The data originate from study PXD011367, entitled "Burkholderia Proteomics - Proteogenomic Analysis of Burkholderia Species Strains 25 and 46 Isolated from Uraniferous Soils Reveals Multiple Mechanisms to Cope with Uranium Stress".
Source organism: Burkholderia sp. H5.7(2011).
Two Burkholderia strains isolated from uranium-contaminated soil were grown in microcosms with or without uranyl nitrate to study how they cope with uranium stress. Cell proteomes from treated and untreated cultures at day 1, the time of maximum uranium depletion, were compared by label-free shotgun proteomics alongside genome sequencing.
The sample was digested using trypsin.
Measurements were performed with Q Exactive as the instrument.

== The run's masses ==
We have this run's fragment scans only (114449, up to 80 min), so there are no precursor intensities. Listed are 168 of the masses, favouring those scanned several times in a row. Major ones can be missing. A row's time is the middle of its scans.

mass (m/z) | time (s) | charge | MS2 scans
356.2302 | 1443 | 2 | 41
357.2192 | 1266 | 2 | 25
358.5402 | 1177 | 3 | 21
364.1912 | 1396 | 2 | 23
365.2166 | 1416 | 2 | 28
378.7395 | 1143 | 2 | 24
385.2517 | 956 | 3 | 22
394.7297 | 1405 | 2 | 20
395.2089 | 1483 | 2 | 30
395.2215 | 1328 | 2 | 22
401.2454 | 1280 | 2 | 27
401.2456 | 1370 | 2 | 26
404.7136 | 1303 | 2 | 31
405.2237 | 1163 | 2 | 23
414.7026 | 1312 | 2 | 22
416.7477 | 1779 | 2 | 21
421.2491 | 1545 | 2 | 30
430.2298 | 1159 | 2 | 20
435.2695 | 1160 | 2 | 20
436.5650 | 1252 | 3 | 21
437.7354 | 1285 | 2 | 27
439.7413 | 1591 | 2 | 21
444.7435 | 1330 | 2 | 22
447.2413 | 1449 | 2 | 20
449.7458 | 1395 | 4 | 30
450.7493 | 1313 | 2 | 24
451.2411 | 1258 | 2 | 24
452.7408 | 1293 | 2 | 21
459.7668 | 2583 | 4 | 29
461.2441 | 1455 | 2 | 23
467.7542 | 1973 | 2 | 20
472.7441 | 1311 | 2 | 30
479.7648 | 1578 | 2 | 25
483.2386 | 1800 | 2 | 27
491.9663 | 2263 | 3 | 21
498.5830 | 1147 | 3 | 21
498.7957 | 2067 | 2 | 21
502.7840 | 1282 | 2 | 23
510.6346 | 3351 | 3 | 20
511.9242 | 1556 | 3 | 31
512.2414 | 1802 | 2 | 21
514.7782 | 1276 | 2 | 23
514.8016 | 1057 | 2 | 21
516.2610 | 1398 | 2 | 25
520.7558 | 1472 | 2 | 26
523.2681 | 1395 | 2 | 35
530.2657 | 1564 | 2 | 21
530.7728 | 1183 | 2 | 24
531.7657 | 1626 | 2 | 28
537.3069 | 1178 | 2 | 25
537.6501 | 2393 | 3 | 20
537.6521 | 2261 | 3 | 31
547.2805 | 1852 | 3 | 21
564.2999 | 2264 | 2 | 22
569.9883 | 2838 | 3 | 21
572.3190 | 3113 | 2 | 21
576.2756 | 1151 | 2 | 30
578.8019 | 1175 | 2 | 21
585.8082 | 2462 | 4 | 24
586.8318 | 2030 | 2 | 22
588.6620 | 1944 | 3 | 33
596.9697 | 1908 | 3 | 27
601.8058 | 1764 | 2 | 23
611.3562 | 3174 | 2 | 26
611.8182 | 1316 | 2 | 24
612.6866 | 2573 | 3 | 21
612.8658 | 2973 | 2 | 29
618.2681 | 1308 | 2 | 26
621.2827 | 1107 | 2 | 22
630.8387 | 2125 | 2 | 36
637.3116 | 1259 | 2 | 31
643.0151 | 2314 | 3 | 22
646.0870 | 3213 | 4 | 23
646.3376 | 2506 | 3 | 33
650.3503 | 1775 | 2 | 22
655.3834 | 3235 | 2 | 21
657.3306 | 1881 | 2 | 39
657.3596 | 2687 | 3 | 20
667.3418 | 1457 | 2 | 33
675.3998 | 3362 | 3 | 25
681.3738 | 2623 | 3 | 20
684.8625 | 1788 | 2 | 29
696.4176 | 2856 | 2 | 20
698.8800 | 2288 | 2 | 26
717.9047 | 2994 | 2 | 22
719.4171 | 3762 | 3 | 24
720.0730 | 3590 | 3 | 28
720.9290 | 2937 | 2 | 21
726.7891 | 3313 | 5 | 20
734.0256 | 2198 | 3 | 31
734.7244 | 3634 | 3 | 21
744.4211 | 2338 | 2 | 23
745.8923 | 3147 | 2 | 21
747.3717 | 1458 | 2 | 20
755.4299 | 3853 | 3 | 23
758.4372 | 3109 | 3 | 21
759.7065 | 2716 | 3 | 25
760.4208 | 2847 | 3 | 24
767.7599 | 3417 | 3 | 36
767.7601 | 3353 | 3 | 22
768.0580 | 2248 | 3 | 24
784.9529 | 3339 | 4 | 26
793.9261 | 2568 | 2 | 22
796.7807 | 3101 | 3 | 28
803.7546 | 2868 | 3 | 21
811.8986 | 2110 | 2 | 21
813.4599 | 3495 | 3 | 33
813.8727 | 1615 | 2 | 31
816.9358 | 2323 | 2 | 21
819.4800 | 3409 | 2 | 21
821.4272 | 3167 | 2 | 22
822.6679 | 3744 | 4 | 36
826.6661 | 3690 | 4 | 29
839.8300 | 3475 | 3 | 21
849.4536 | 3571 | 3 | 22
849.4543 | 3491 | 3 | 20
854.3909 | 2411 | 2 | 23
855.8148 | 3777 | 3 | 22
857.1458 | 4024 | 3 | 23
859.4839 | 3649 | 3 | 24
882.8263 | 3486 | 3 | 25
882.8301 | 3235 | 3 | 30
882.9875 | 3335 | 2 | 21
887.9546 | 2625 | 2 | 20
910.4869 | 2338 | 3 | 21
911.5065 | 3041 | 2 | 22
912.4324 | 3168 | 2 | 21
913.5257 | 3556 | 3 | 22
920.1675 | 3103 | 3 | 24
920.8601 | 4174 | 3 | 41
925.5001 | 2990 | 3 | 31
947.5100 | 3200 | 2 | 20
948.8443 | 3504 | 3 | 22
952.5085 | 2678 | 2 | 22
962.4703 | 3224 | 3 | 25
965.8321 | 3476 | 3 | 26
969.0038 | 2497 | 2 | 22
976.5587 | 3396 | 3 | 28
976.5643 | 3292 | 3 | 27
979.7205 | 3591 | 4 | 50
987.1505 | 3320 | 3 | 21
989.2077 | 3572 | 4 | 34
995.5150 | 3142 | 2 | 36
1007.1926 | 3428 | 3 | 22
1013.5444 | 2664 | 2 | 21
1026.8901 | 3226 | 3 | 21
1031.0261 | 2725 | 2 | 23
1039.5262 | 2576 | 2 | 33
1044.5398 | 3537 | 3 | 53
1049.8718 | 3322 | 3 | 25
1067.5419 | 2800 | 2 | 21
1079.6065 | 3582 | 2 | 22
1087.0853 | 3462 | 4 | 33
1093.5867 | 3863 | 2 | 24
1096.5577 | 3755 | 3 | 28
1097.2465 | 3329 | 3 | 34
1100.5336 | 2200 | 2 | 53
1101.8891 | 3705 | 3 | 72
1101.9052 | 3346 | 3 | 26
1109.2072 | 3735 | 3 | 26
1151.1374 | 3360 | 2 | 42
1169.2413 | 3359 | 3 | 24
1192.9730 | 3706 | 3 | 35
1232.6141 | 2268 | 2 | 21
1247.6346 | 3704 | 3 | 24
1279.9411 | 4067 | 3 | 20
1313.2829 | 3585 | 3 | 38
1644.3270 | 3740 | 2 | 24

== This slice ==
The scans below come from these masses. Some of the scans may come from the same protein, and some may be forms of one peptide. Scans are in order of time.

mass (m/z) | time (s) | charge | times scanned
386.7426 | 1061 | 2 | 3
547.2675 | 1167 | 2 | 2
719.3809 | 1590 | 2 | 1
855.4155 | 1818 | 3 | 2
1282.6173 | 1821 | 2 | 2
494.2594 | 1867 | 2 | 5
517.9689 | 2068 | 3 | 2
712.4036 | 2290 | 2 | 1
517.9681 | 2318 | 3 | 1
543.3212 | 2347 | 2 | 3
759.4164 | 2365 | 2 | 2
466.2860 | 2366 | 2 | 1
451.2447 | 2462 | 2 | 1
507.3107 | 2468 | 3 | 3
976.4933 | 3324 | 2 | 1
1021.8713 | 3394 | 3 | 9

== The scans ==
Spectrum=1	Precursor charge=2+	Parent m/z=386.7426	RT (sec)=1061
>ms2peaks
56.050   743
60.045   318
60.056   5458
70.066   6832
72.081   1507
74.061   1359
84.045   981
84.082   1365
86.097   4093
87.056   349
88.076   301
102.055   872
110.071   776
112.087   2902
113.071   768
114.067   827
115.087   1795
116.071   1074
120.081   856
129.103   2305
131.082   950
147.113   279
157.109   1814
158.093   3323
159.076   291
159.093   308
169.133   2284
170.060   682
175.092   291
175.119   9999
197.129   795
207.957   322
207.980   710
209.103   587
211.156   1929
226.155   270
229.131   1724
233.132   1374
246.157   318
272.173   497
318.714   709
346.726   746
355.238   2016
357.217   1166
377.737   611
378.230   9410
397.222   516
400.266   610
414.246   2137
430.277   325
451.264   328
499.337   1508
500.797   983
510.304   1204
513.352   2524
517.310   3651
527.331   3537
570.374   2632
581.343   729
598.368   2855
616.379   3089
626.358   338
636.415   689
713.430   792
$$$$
Proposed peptide: RVSALAR - 0.99
Protein: Glycolate oxidase iron-sulfur subunit (CO711_36975, A0ABM6P6I4, Burkholderia cepacia)
Labelled peaks:
mz,ion
175.119,y1
246.157,y2
430.277,y4
517.310,y5
616.379,y6
414.246,b4
527.331,b5
598.368,b6
157.109,y1-H2O
158.093,y1-NH3
229.131,y2-NH3
397.222,b4-NH3
510.304,b5-NH3
581.343,b6-NH3
499.337,a5
570.374,a6
377.737,prec-H2O++
378.230,prec-NH3++
131.082,internal-SA-CO
159.076,internal-SA
60.045,Imm-S
72.081,Imm-V
86.097,Imm-L/I
112.087,Imm-R-NH3

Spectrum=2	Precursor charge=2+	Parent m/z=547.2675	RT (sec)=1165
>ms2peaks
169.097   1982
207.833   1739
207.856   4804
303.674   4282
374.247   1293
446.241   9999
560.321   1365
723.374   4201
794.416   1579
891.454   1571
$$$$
Proposed peptide: SDPAYADKAR - 0.99
Protein: a variant or close relative of Glycolate oxidase iron-sulfur subunit (CO711_36975, A0ABM6P6I4, Burkholderia cepacia)
Labelled peaks:
mz,ion
374.247,y3
560.321,y5
723.374,y6
794.416,y7
891.454,y8
446.241,y8++
169.097,internal-PA

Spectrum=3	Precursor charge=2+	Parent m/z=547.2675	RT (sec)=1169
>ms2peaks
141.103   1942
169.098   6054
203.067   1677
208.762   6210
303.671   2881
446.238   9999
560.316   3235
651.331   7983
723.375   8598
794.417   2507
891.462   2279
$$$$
Same precursor as scan 2 and at about the same time. Shared peaks include that scan's y5, y6, y7, y8 and y8++.
Proposed peptide: SDPAYADKAR - 0.90
Protein: a variant or close relative of Glycolate oxidase iron-sulfur subunit (CO711_36975, A0ABM6P6I4, Burkholderia cepacia)
Labelled peaks:
mz,ion
560.316,y5
723.375,y6
794.417,y7
891.462,y8
446.238,y8++
203.067,b2
141.103,internal-PA-CO
169.098,internal-PA

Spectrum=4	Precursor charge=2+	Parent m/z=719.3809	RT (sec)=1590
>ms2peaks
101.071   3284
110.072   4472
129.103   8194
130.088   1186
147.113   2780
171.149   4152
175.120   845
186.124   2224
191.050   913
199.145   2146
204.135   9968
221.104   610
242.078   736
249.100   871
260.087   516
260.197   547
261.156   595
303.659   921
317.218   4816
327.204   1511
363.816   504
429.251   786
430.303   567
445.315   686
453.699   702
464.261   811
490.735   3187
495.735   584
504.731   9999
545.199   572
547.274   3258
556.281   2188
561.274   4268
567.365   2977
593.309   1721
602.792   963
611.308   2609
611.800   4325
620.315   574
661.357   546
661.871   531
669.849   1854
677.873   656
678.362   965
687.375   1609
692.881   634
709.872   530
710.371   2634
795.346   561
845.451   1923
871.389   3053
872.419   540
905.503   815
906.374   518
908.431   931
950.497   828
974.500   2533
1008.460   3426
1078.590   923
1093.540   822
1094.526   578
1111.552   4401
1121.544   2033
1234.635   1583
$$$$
Proposed peptide: VVQHEYDHLIGK - 0.99
Protein: Peptide deformylase (def_1, A0AAE8NA88, Burkholderia cepacia)
Labelled peaks:
mz,ion
147.113,y1
204.135,y2
317.218,y3
430.303,y4
567.365,y5
845.451,y7
974.500,y8
1111.552,y9
556.281,y9++
620.315,y10++
669.849,y11++
199.145,b2
327.204,b3
464.261,b4
593.309,b5
871.389,b7
1008.460,b8
504.731,b8++
1121.544,b9
561.274,b9++
1234.635,b10
129.103,y1-H2O
130.088,y1-NH3
186.124,y2-H2O
1093.540,y9-H2O
1094.526,y9-NH3
547.274,y9-H2O++
611.308,y10-H2O++
611.800,y10-NH3++
495.735,b8-H2O++
171.149,a2
710.371,prec-H2O++
545.199,internal-HEYD
101.071,Imm-Q
110.072,Imm-H

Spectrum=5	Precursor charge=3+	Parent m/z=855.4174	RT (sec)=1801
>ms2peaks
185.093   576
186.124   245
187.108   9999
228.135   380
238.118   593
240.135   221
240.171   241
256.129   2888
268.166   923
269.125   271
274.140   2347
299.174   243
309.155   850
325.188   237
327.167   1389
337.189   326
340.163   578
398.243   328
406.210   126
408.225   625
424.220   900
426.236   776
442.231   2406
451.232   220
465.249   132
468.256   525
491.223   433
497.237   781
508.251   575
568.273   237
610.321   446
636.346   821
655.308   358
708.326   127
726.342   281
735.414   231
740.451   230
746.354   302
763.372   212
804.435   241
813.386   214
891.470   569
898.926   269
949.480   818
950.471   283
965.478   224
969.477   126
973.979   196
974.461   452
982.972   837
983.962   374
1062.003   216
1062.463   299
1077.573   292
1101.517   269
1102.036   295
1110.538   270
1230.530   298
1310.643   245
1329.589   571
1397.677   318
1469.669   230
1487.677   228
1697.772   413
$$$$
Proposed peptide: SSPAVGGDASSGGTGAEVKPGNAPAPASPA - 0.90
Protein: ATP-dependent zinc metalloprotease FtsH (ftsH, A0A1B4PQX5, Burkholderia cepacia)
Labelled peaks:
mz,ion
187.108,y2
274.140,y3
610.321,y7
949.480,y11
1077.573,y12
442.231,b5
1487.677,b18
1062.003,b25++
1110.538,b26++
256.129,y3-H2O
327.167,y4-H2O
424.220,b5-H2O
1469.669,b18-H2O
1101.517,b26-H2O++
185.093,internal-SP
228.135,internal-AVG
240.135,internal-APA
268.166,internal-PAV
269.125,internal-PGN
325.188,internal-PAVG
337.189,internal-APAP
340.163,internal-PGNA
497.237,internal-PAVGGD
508.251,internal-PGNAPA

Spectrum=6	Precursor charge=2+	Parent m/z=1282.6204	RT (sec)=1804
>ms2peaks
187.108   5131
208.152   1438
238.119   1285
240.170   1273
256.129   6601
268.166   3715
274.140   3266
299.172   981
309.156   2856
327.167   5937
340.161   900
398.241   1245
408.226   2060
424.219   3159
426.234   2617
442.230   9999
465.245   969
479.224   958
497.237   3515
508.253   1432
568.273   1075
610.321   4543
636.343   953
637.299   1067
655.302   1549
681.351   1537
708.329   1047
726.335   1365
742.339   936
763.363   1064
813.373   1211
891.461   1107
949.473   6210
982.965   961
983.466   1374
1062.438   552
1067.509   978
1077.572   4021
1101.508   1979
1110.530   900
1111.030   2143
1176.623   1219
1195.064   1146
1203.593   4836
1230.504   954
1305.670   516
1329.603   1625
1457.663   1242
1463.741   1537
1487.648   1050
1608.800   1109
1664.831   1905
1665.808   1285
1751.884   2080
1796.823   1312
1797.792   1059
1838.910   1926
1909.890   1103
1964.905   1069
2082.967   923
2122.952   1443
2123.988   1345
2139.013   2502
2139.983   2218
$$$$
Same neutral mass as scan 5, in a different charge state and at about the same time. The peaks in common include that scan's b5, b18, b26++, y2, y3, y7, y11 and y12.
Proposed peptide: SSPAVGGDASSGGTGAEVKPGNAPAPASPA - 0.90
Protein: ATP-dependent zinc metalloprotease FtsH (ftsH, A0A1B4PQX5, Burkholderia cepacia)
Labelled peaks:
mz,ion
187.108,y2
274.140,y3
610.321,y7
681.351,y8
949.473,y11
1077.572,y12
1176.623,y13
1305.670,y14
442.230,b5
742.339,b9
1487.648,b18
1110.530,b26++
256.129,y3-H2O
327.167,y4-H2O
424.219,b5-H2O
268.166,internal-PAV
340.161,internal-PGNA
497.237,internal-PAVGGD
508.253,internal-PGNAPA
1111.030,b26++ 13C

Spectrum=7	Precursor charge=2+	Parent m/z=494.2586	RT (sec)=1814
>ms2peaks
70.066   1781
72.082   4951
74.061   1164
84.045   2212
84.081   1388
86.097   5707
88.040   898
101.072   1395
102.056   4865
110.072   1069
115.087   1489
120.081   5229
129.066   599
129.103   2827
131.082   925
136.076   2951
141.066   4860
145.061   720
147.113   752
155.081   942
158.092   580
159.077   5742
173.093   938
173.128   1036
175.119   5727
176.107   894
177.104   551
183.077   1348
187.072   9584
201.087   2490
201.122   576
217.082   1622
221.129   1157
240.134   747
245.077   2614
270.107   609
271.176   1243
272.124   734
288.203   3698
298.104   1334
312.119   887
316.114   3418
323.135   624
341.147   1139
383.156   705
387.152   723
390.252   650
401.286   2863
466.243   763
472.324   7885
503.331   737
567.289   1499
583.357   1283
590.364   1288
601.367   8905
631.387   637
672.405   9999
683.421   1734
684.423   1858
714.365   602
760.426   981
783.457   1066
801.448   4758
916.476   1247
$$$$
Proposed peptide: ADEAEAILR - 0.99
Protein: Glycolate oxidase iron-sulfur subunit (CO711_36975, A0ABM6P6I4, Burkholderia cepacia)
Labelled peaks:
mz,ion
175.119,y1
288.203,y2
401.286,y3
472.324,y4
601.367,y5
672.405,y6
801.448,y7
916.476,y8
187.072,b2
316.114,b3
387.152,b4
158.092,y1-NH3
271.176,y2-NH3
583.357,y5-H2O
298.104,b3-H2O
159.077,a2
173.093,internal-EA-CO
183.077,internal-EA-H2O
201.087,internal-EA
217.082,internal-DE-CO
245.077,internal-DE
272.124,internal-AEA
84.045,Imm-E-H2O
86.097,Imm-L/I
88.040,Imm-D
102.056,Imm-E

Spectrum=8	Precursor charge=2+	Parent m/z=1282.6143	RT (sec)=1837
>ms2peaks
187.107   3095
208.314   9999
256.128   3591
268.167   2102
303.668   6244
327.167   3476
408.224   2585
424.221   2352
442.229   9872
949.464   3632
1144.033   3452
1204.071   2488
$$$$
The same precursor as scan 6. The peaks in common include that scan's b5, y2 and y11.
Proposed peptide: SSPAVGGDASSGGTGAEVKPGNAPAPASPA - 0.60
Protein: ATP-dependent zinc metalloprotease FtsH (ftsH, A0A1B4PQX5, Burkholderia cepacia), if the peptide is right
Labelled peaks:
mz,ion
187.107,y2
949.464,y11
442.229,b5
256.128,y3-H2O
327.167,y4-H2O
424.221,b5-H2O
268.167,internal-PAV

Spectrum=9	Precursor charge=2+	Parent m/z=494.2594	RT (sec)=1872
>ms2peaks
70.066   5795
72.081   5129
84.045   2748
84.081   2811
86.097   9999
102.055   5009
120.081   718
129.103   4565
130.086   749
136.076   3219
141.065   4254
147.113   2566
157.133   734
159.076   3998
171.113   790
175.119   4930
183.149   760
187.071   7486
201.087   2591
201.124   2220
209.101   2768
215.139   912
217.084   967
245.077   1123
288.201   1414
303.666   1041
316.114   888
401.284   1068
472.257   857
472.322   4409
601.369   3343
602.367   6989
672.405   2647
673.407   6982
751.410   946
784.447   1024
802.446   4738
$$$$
The same precursor as scan 7. The peaks in common include scan 7's b2, b3, y1, y2, y3, y4, y5 and y6.
Proposed peptide: ADEAEAILR - 0.99
Protein: Glycolate oxidase iron-sulfur subunit (CO711_36975, A0ABM6P6I4, Burkholderia cepacia)
Labelled peaks:
mz,ion
175.119,y1
288.201,y2
401.284,y3
472.322,y4
601.369,y5
672.405,y6
187.071,b2
316.114,b3
159.076,a2
84.045,Imm-E-H2O
86.097,Imm-L/I
102.055,Imm-E

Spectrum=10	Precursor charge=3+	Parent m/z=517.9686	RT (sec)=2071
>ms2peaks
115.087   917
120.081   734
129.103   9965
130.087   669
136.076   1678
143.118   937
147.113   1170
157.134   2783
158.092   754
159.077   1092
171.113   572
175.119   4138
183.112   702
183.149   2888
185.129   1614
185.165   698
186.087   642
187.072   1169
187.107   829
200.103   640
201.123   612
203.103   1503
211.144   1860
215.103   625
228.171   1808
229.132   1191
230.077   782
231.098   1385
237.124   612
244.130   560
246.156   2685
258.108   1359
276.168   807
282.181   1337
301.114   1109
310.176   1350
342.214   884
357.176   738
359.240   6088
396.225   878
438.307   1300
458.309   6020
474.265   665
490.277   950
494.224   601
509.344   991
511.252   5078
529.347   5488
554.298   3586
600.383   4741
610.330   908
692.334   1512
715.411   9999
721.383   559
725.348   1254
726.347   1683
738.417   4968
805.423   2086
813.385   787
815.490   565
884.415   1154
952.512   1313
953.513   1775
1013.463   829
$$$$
Proposed peptide: KVPIANDVDAAVIAR - 0.99
Protein: ATP-dependent zinc metalloprotease FtsH (ftsH, A0A1B4PQX5, Burkholderia cepacia)
Labelled peaks:
mz,ion
175.119,y1
246.156,y2
359.240,y3
458.309,y4
529.347,y5
600.383,y6
715.411,y7
228.171,b2
438.307,b4
509.344,b5
738.417,b7
952.512,b9
158.092,y1-NH3
229.132,y2-NH3
342.214,y3-NH3
211.144,b2-NH3
721.383,b7-NH3
143.118,internal-AV-CO
157.134,internal-IA-CO
159.077,internal-DA-CO
171.113,internal-AV
185.129,internal-IA
186.087,internal-AN
187.072,internal-DA
187.107,internal-DV-CO
215.103,internal-DV
230.077,internal-ND
258.108,internal-DAA
282.181,internal-PIA
301.114,internal-AND
357.176,internal-VDAA
396.225,internal-PIAN
511.252,internal-PIAND

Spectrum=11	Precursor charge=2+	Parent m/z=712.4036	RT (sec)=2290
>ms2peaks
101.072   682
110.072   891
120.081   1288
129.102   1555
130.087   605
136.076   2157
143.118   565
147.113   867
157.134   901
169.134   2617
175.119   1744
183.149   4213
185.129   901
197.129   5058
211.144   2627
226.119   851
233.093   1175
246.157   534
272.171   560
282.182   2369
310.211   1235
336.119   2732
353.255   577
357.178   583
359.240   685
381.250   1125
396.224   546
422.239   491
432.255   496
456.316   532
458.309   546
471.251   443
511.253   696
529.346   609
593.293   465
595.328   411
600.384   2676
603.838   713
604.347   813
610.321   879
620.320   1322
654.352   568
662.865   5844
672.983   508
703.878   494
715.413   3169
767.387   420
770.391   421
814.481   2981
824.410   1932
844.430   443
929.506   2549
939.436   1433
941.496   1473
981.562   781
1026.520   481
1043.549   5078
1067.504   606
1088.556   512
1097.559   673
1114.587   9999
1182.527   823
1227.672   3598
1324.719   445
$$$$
Compared with scan 10, the neutral mass is about 128.09 Da lighter. The peaks in common include scan 10's y1, y2, y3, y4, y5, y6 and y7. Moved by the same mass: scan 10's b4 to 310.211 (b3 here), b5 to 381.250 (b4 here), b7 to 610.321 (b6 here), b9 to 824.410 (b8 here).
Proposed peptide: VPIANDVDAAVIAR - 0.99
Protein: ATP-dependent zinc metalloprotease FtsH (ftsH, A0A1B4PQX5, Burkholderia cepacia)
Labelled peaks:
mz,ion
175.119,y1
246.157,y2
359.240,y3
458.309,y4
529.346,y5
600.384,y6
715.413,y7
814.481,y8
929.506,y9
1043.549,y10
1114.587,y11
1227.672,y12
1324.719,y13
662.865,y13++
197.129,b2
310.211,b3
381.250,b4
610.321,b6
824.410,b8
1026.520,y10-NH3
1097.559,y11-NH3
654.352,y13-NH3++
593.293,b6-NH3
169.134,a2
353.255,a4
157.134,internal-IA-CO
183.149,internal-PI-CO
185.129,internal-IA
211.144,internal-PI
282.182,internal-PIA
357.178,internal-VDAA
396.224,internal-PIAN
511.253,internal-PIAND

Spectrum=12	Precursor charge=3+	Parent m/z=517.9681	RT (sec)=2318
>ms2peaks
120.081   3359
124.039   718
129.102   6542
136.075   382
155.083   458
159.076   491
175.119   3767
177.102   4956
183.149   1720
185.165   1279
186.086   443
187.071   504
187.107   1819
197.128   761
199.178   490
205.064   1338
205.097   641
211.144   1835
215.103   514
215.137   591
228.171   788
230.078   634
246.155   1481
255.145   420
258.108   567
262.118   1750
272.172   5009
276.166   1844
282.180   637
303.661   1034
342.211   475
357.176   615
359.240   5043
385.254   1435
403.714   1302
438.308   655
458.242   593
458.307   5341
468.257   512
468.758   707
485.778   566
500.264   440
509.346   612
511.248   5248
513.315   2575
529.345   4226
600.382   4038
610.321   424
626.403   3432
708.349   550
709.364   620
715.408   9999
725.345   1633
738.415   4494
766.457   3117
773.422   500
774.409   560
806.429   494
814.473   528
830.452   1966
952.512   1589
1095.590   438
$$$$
Same precursor as scan 10, but 4 min later. The peaks in common include that scan's b9, y1, y2, y3, y4, y5, y6 and y7.
Proposed peptide: KVPIANDVDAAVIAR - 0.99
Protein: ATP-dependent zinc metalloprotease FtsH (ftsH, A0A1B4PQX5, Burkholderia cepacia)
Labelled peaks:
mz,ion
175.119,y1
246.155,y2
359.240,y3
458.307,y4
529.345,y5
600.382,y6
715.408,y7
814.473,y8
228.171,b2
438.308,b4
509.346,b5
738.415,b7
952.512,b9
342.211,y3-NH3
211.144,b2-NH3
159.076,internal-DA-CO
186.086,internal-AN
187.071,internal-DA
187.107,internal-DV-CO
197.128,internal-VP
215.103,internal-DV
230.078,internal-ND
258.108,internal-DAA
282.180,internal-PIA
357.176,internal-VDAA
511.248,internal-PIAND
610.321,internal-PIANDV

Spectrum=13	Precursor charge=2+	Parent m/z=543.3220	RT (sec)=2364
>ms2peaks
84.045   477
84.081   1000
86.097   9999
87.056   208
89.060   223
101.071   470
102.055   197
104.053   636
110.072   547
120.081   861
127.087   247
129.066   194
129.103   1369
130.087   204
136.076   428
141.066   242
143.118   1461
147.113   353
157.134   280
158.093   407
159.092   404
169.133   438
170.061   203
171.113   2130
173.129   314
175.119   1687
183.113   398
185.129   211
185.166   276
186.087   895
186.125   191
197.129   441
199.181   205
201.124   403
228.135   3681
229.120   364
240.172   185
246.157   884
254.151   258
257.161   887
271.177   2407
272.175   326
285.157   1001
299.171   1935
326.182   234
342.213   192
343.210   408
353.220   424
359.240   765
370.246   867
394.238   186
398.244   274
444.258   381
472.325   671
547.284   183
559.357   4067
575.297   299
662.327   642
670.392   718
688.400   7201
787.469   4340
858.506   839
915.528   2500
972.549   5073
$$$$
Proposed peptide: LGGAVEGILTR - 0.99
Protein: a variant or close relative of Glycolate oxidase iron-sulfur subunit (CO711_36975, A0ABM6P6I4, Burkholderia cepacia)
Labelled peaks:
mz,ion
175.119,y1
559.357,y5
688.400,y6
787.469,y7
394.238,y7++
858.506,y8
915.528,y9
972.549,y10
171.113,b2
228.135,b3
299.171,b4
398.244,b5
158.093,y1-NH3
271.177,y5-H2O++
670.392,y6-H2O
143.118,a2
370.246,a5
101.071,internal-GA-CO
129.066,internal-GA
186.087,internal-GGA
201.124,internal-VE-CO
229.120,internal-VE
285.157,internal-GGAV
84.045,Imm-E-H2O
86.097,Imm-L/I
102.055,Imm-E

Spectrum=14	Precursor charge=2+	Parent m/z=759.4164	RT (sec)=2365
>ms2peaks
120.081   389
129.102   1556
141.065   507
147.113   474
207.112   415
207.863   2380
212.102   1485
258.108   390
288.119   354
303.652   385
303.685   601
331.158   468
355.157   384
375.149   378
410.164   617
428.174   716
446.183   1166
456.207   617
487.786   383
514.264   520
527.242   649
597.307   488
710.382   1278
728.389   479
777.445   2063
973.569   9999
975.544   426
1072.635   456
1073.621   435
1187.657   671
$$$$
Proposed peptide: ASATDVPVGPYTIVK - 0.90
Protein: Lipoprotein (WT26_28135, A0A1B4Q0Q1, Burkholderia cepacia)
Labelled peaks:
mz,ion
147.113,y1
777.445,y7
973.569,y9
1072.635,y10
1187.657,y11
331.158,b4
446.183,b5
129.102,y1-H2O
141.065,b2-H2O
212.102,b3-H2O
428.174,b5-H2O
527.242,b6-H2O
288.119,internal-ATD
375.149,internal-SATD
514.264,internal-PVGPY

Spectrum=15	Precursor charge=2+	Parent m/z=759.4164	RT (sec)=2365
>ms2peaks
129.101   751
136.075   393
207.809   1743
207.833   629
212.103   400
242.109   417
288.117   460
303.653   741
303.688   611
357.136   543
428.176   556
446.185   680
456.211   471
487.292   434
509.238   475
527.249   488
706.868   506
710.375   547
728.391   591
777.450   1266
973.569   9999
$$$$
The same precursor as scan 14 and at about the same time. Shared peaks include scan 14's b5, y7 and y9.
Proposed peptide: ASATDVPVGPYTIVK - 0.60
Protein: Lipoprotein (WT26_28135, A0A1B4Q0Q1, Burkholderia cepacia), if the peptide is right
Labelled peaks:
mz,ion
777.450,y7
973.569,y9
487.292,y9++
446.185,b5
129.101,y1-H2O
212.103,b3-H2O
428.176,b5-H2O
527.249,b6-H2O
288.117,internal-ATD
136.075,Imm-Y

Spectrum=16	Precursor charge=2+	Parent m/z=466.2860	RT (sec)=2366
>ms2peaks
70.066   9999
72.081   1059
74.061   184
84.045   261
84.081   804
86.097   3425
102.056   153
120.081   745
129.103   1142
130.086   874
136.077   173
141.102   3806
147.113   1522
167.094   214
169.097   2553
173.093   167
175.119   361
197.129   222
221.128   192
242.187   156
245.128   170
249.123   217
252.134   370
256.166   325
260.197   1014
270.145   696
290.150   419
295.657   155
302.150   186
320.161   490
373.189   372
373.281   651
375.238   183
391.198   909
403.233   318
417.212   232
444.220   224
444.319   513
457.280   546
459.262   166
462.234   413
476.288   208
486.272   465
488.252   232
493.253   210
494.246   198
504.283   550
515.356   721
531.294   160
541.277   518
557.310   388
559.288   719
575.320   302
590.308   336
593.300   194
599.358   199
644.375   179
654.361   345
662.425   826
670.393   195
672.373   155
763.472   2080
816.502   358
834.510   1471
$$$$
Proposed peptide: PATFAALLK - 0.99
Protein: Glycolate oxidase iron-sulfur subunit (CO711_36975, A0ABM6P6I4, Burkholderia cepacia)
Labelled peaks:
mz,ion
147.113,y1
260.197,y2
373.281,y3
444.319,y4
515.356,y5
662.425,y6
763.472,y7
834.510,y8
169.097,b2
270.145,b3
417.212,b4
488.252,b5
559.288,b6
672.373,b7
129.103,y1-H2O
130.086,y1-NH3
242.187,y2-H2O
816.502,y8-H2O
252.134,b3-H2O
541.277,b6-H2O
654.361,b7-H2O
141.102,a2
531.294,a6
644.375,a7
457.280,prec-H2O++
173.093,internal-AT
221.128,internal-TF-CO
249.123,internal-TF
256.166,internal-AAL
290.150,internal-FAA
302.150,internal-ATF-H2O
320.161,internal-ATF
391.198,internal-ATFA
403.233,internal-FAAL
70.066,Imm-P
74.061,Imm-T
84.081,Imm-K-NH3
86.097,Imm-L/I
120.081,Imm-F

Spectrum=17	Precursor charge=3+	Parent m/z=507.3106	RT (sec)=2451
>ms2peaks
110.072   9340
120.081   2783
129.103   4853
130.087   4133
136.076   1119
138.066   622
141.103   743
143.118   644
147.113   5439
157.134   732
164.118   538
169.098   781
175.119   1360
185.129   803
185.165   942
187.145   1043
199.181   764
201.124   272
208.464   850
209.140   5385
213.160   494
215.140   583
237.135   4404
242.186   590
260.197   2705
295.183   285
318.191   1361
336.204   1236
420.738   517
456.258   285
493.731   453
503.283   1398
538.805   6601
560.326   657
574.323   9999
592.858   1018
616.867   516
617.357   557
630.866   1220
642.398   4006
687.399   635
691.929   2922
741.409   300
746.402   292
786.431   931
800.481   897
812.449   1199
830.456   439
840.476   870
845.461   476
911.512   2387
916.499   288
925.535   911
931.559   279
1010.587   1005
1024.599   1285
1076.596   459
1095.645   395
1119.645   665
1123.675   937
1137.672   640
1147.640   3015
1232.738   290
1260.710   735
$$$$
Compared with scan 16, this peptide measures about 588.35 Da heavier. Recurring here: that scan's y1 and y2. Shifted by that mass: that scan's b5 to 1076.596 (b10 here), b6 to 1147.640 (b11 here), b7 to 1260.710 (b12 here).
Proposed peptide: HVVPRPATFAALLK - 0.99
Protein: Glycolate oxidase iron-sulfur subunit (CO711_36975, A0ABM6P6I4, Burkholderia cepacia)
Labelled peaks:
mz,ion
147.113,y1
260.197,y2
187.145,y3++
931.559,y9
592.858,y11++
642.398,y12++
691.929,y13++
237.135,b2
336.204,b3
295.183,b5++
503.283,b9++
1076.596,b10
538.805,b10++
1147.640,b11
574.323,b11++
1260.710,b12
630.866,b12++
687.399,b13++
129.103,y1-H2O
130.087,y1-NH3
242.186,y2-H2O
318.191,b3-H2O
840.476,b8-H2O
209.140,a2
1119.645,a11
141.103,internal-PA-CO
157.134,internal-AL-CO
169.098,internal-PA
185.129,internal-AL
110.072,Imm-H
120.081,Imm-F

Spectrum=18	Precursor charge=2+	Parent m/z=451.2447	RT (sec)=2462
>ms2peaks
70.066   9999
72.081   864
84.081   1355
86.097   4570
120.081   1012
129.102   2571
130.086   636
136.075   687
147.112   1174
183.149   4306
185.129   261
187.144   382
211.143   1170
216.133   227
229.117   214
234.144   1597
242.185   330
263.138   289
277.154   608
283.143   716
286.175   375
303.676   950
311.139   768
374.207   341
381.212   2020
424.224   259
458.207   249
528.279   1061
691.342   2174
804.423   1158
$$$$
Proposed peptide: PLYFFSK - 0.99
Protein: Lipoprotein (WT26_28135, A0A1B4Q0Q1, Burkholderia cepacia)
Labelled peaks:
mz,ion
147.112,y1
234.144,y2
381.212,y3
528.279,y4
691.342,y5
804.423,y6
211.143,b2
374.207,b3
129.102,y1-H2O
130.086,y1-NH3
216.133,y2-H2O
183.149,a2
277.154,internal-LY
283.143,internal-YF-CO
311.139,internal-YF
424.224,internal-LYF
458.207,internal-YFF
70.066,Imm-P
84.081,Imm-K-NH3
86.097,Imm-L/I
120.081,Imm-F
136.075,Imm-Y

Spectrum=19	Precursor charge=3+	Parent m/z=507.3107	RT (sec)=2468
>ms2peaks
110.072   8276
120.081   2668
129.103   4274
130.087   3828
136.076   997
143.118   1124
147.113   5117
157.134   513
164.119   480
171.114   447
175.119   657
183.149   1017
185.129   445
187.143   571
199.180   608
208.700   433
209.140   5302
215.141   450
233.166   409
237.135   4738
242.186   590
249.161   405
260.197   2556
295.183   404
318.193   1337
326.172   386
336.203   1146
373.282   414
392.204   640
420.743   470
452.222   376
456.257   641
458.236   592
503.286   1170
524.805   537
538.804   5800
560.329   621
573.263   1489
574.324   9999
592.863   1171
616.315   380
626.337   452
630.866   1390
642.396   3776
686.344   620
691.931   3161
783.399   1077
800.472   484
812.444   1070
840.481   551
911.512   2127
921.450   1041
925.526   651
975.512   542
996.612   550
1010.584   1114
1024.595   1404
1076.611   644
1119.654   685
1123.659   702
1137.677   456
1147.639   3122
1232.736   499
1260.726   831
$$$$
The same precursor as scan 17 and at about the same time. The peaks in common include that scan's b12, b12++, y1, y2, y3++, y11++, y12++ and y13++.
Proposed peptide: HVVPRPATFAALLK - 0.99
Protein: Glycolate oxidase iron-sulfur subunit (CO711_36975, A0ABM6P6I4, Burkholderia cepacia)
Labelled peaks:
mz,ion
147.113,y1
260.197,y2
373.282,y3
187.143,y3++
592.863,y11++
642.396,y12++
691.931,y13++
237.135,b2
336.203,b3
295.183,b5++
503.286,b9++
1076.611,b10
538.804,b10++
1147.639,b11
574.324,b11++
1260.726,b12
630.866,b12++
129.103,y1-H2O
130.087,y1-NH3
242.186,y2-H2O
318.193,b3-H2O
840.481,b8-H2O
420.743,b8-H2O++
209.140,a2
1232.736,a12
157.134,internal-AL-CO
185.129,internal-AL
110.072,Imm-H
120.081,Imm-F

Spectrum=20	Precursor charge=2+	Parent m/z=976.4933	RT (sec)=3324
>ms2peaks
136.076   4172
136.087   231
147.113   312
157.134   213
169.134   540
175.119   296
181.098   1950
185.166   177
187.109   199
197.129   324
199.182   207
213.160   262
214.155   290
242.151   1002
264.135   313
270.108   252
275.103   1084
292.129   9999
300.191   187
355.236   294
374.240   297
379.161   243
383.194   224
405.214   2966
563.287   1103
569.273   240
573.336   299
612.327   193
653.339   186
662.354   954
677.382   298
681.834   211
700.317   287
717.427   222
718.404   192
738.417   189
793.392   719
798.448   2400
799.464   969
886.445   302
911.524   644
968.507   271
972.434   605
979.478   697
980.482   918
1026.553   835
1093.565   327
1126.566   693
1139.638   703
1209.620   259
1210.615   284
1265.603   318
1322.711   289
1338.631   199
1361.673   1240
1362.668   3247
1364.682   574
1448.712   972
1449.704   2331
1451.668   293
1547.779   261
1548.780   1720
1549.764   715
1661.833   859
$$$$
Proposed peptide: YQIVSPGDIWMVGDLMK - 0.99
Protein: ATP-dependent zinc metalloprotease FtsH (ftsH, A0A1B4PQX5, Burkholderia cepacia)
Labelled peaks:
mz,ion
147.113,y1
563.287,y5
662.354,y6
793.392,y7
979.478,y8
1361.673,y12
1547.779,y14
292.129,b2
405.214,b3
886.445,y16-NH3++
275.103,b2-NH3
264.135,a2
185.166,internal-IV-CO
187.109,internal-VS
213.160,internal-IV
214.155,internal-QI-CO
242.151,internal-QI
270.108,internal-PGD
300.191,internal-IVS
383.194,internal-PGDI
569.273,internal-PGDIW
700.317,internal-PGDIWM
136.076,Imm-Y

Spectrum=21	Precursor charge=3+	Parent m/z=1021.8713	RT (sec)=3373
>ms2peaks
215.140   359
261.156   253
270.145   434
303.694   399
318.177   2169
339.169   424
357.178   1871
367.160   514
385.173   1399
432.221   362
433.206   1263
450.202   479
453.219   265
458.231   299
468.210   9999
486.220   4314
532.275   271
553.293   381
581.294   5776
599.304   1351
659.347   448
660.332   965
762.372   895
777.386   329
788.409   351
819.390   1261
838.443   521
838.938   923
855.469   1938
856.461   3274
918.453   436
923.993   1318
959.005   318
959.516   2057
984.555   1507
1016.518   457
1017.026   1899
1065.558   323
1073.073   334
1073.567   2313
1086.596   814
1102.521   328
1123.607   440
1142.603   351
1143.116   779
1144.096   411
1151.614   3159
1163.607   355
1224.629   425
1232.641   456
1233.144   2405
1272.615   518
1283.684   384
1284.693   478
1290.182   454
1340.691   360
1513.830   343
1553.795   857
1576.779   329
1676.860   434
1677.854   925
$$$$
Proposed peptide: no reliable match

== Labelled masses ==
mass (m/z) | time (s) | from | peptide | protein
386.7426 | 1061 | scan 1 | RVSALAR | Glycolate oxidase iron-sulfur subunit (A0ABM6P6I4)
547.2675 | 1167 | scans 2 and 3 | SDPAYADKAR | a variant or close relative of Glycolate oxidase iron-sulfur subunit (A0ABM6P6I4)
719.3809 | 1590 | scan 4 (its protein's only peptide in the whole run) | VVQHEYDHLIGK | Peptide deformylase (A0AAE8NA88) (rests on one peptide)
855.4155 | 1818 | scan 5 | SSPAVGGDASSGGTGAEVKPGNAPAPASPA | ftsH
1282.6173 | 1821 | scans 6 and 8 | SSPAVGGDASSGGTGAEVKPGNAPAPASPA | ftsH
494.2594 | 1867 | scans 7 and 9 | ADEAEAILR | Glycolate oxidase iron-sulfur subunit (A0ABM6P6I4)
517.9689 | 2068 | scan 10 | KVPIANDVDAAVIAR | ftsH
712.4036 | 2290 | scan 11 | VPIANDVDAAVIAR | ftsH
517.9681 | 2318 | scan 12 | KVPIANDVDAAVIAR | ftsH
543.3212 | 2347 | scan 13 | LGGAVEGILTR | a variant or close relative of Glycolate oxidase iron-sulfur subunit (A0ABM6P6I4)
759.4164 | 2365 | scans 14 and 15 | ASATDVPVGPYTIVK | Lipoprotein (A0A1B4Q0Q1)
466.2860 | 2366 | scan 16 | PATFAALLK | Glycolate oxidase iron-sulfur subunit (A0ABM6P6I4)
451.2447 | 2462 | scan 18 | PLYFFSK | Lipoprotein (A0A1B4Q0Q1)
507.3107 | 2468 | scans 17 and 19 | HVVPRPATFAALLK | Glycolate oxidase iron-sulfur subunit (A0ABM6P6I4)
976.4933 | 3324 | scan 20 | YQIVSPGDIWMVGDLMK | ftsH
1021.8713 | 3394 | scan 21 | unassigned | -

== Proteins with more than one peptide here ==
- Scans 1, 2, 3, 7, 9, 13, 16, 17 and 19: 6 peptides of Glycolate oxidase iron-sulfur subunit (CO711_36975, A0ABM6P6I4, Burkholderia cepacia) or of its close relatives.
- Scans 5, 6, 10, 11, 12 and 20: 4 peptides of ATP-dependent zinc metalloprotease FtsH (ftsH, A0A1B4PQX5, Burkholderia cepacia). These scans cover residues 69-85, 339-353 and 602-631 of its 631 residues. Scan 8 may belong here too.
- Scans 14 and 18: 2 peptides of Lipoprotein (WT26_28135, A0A1B4Q0Q1, Burkholderia cepacia). These scans cover residues 71-85 and 99-105 of its 126 residues. Scan 15 may belong here too.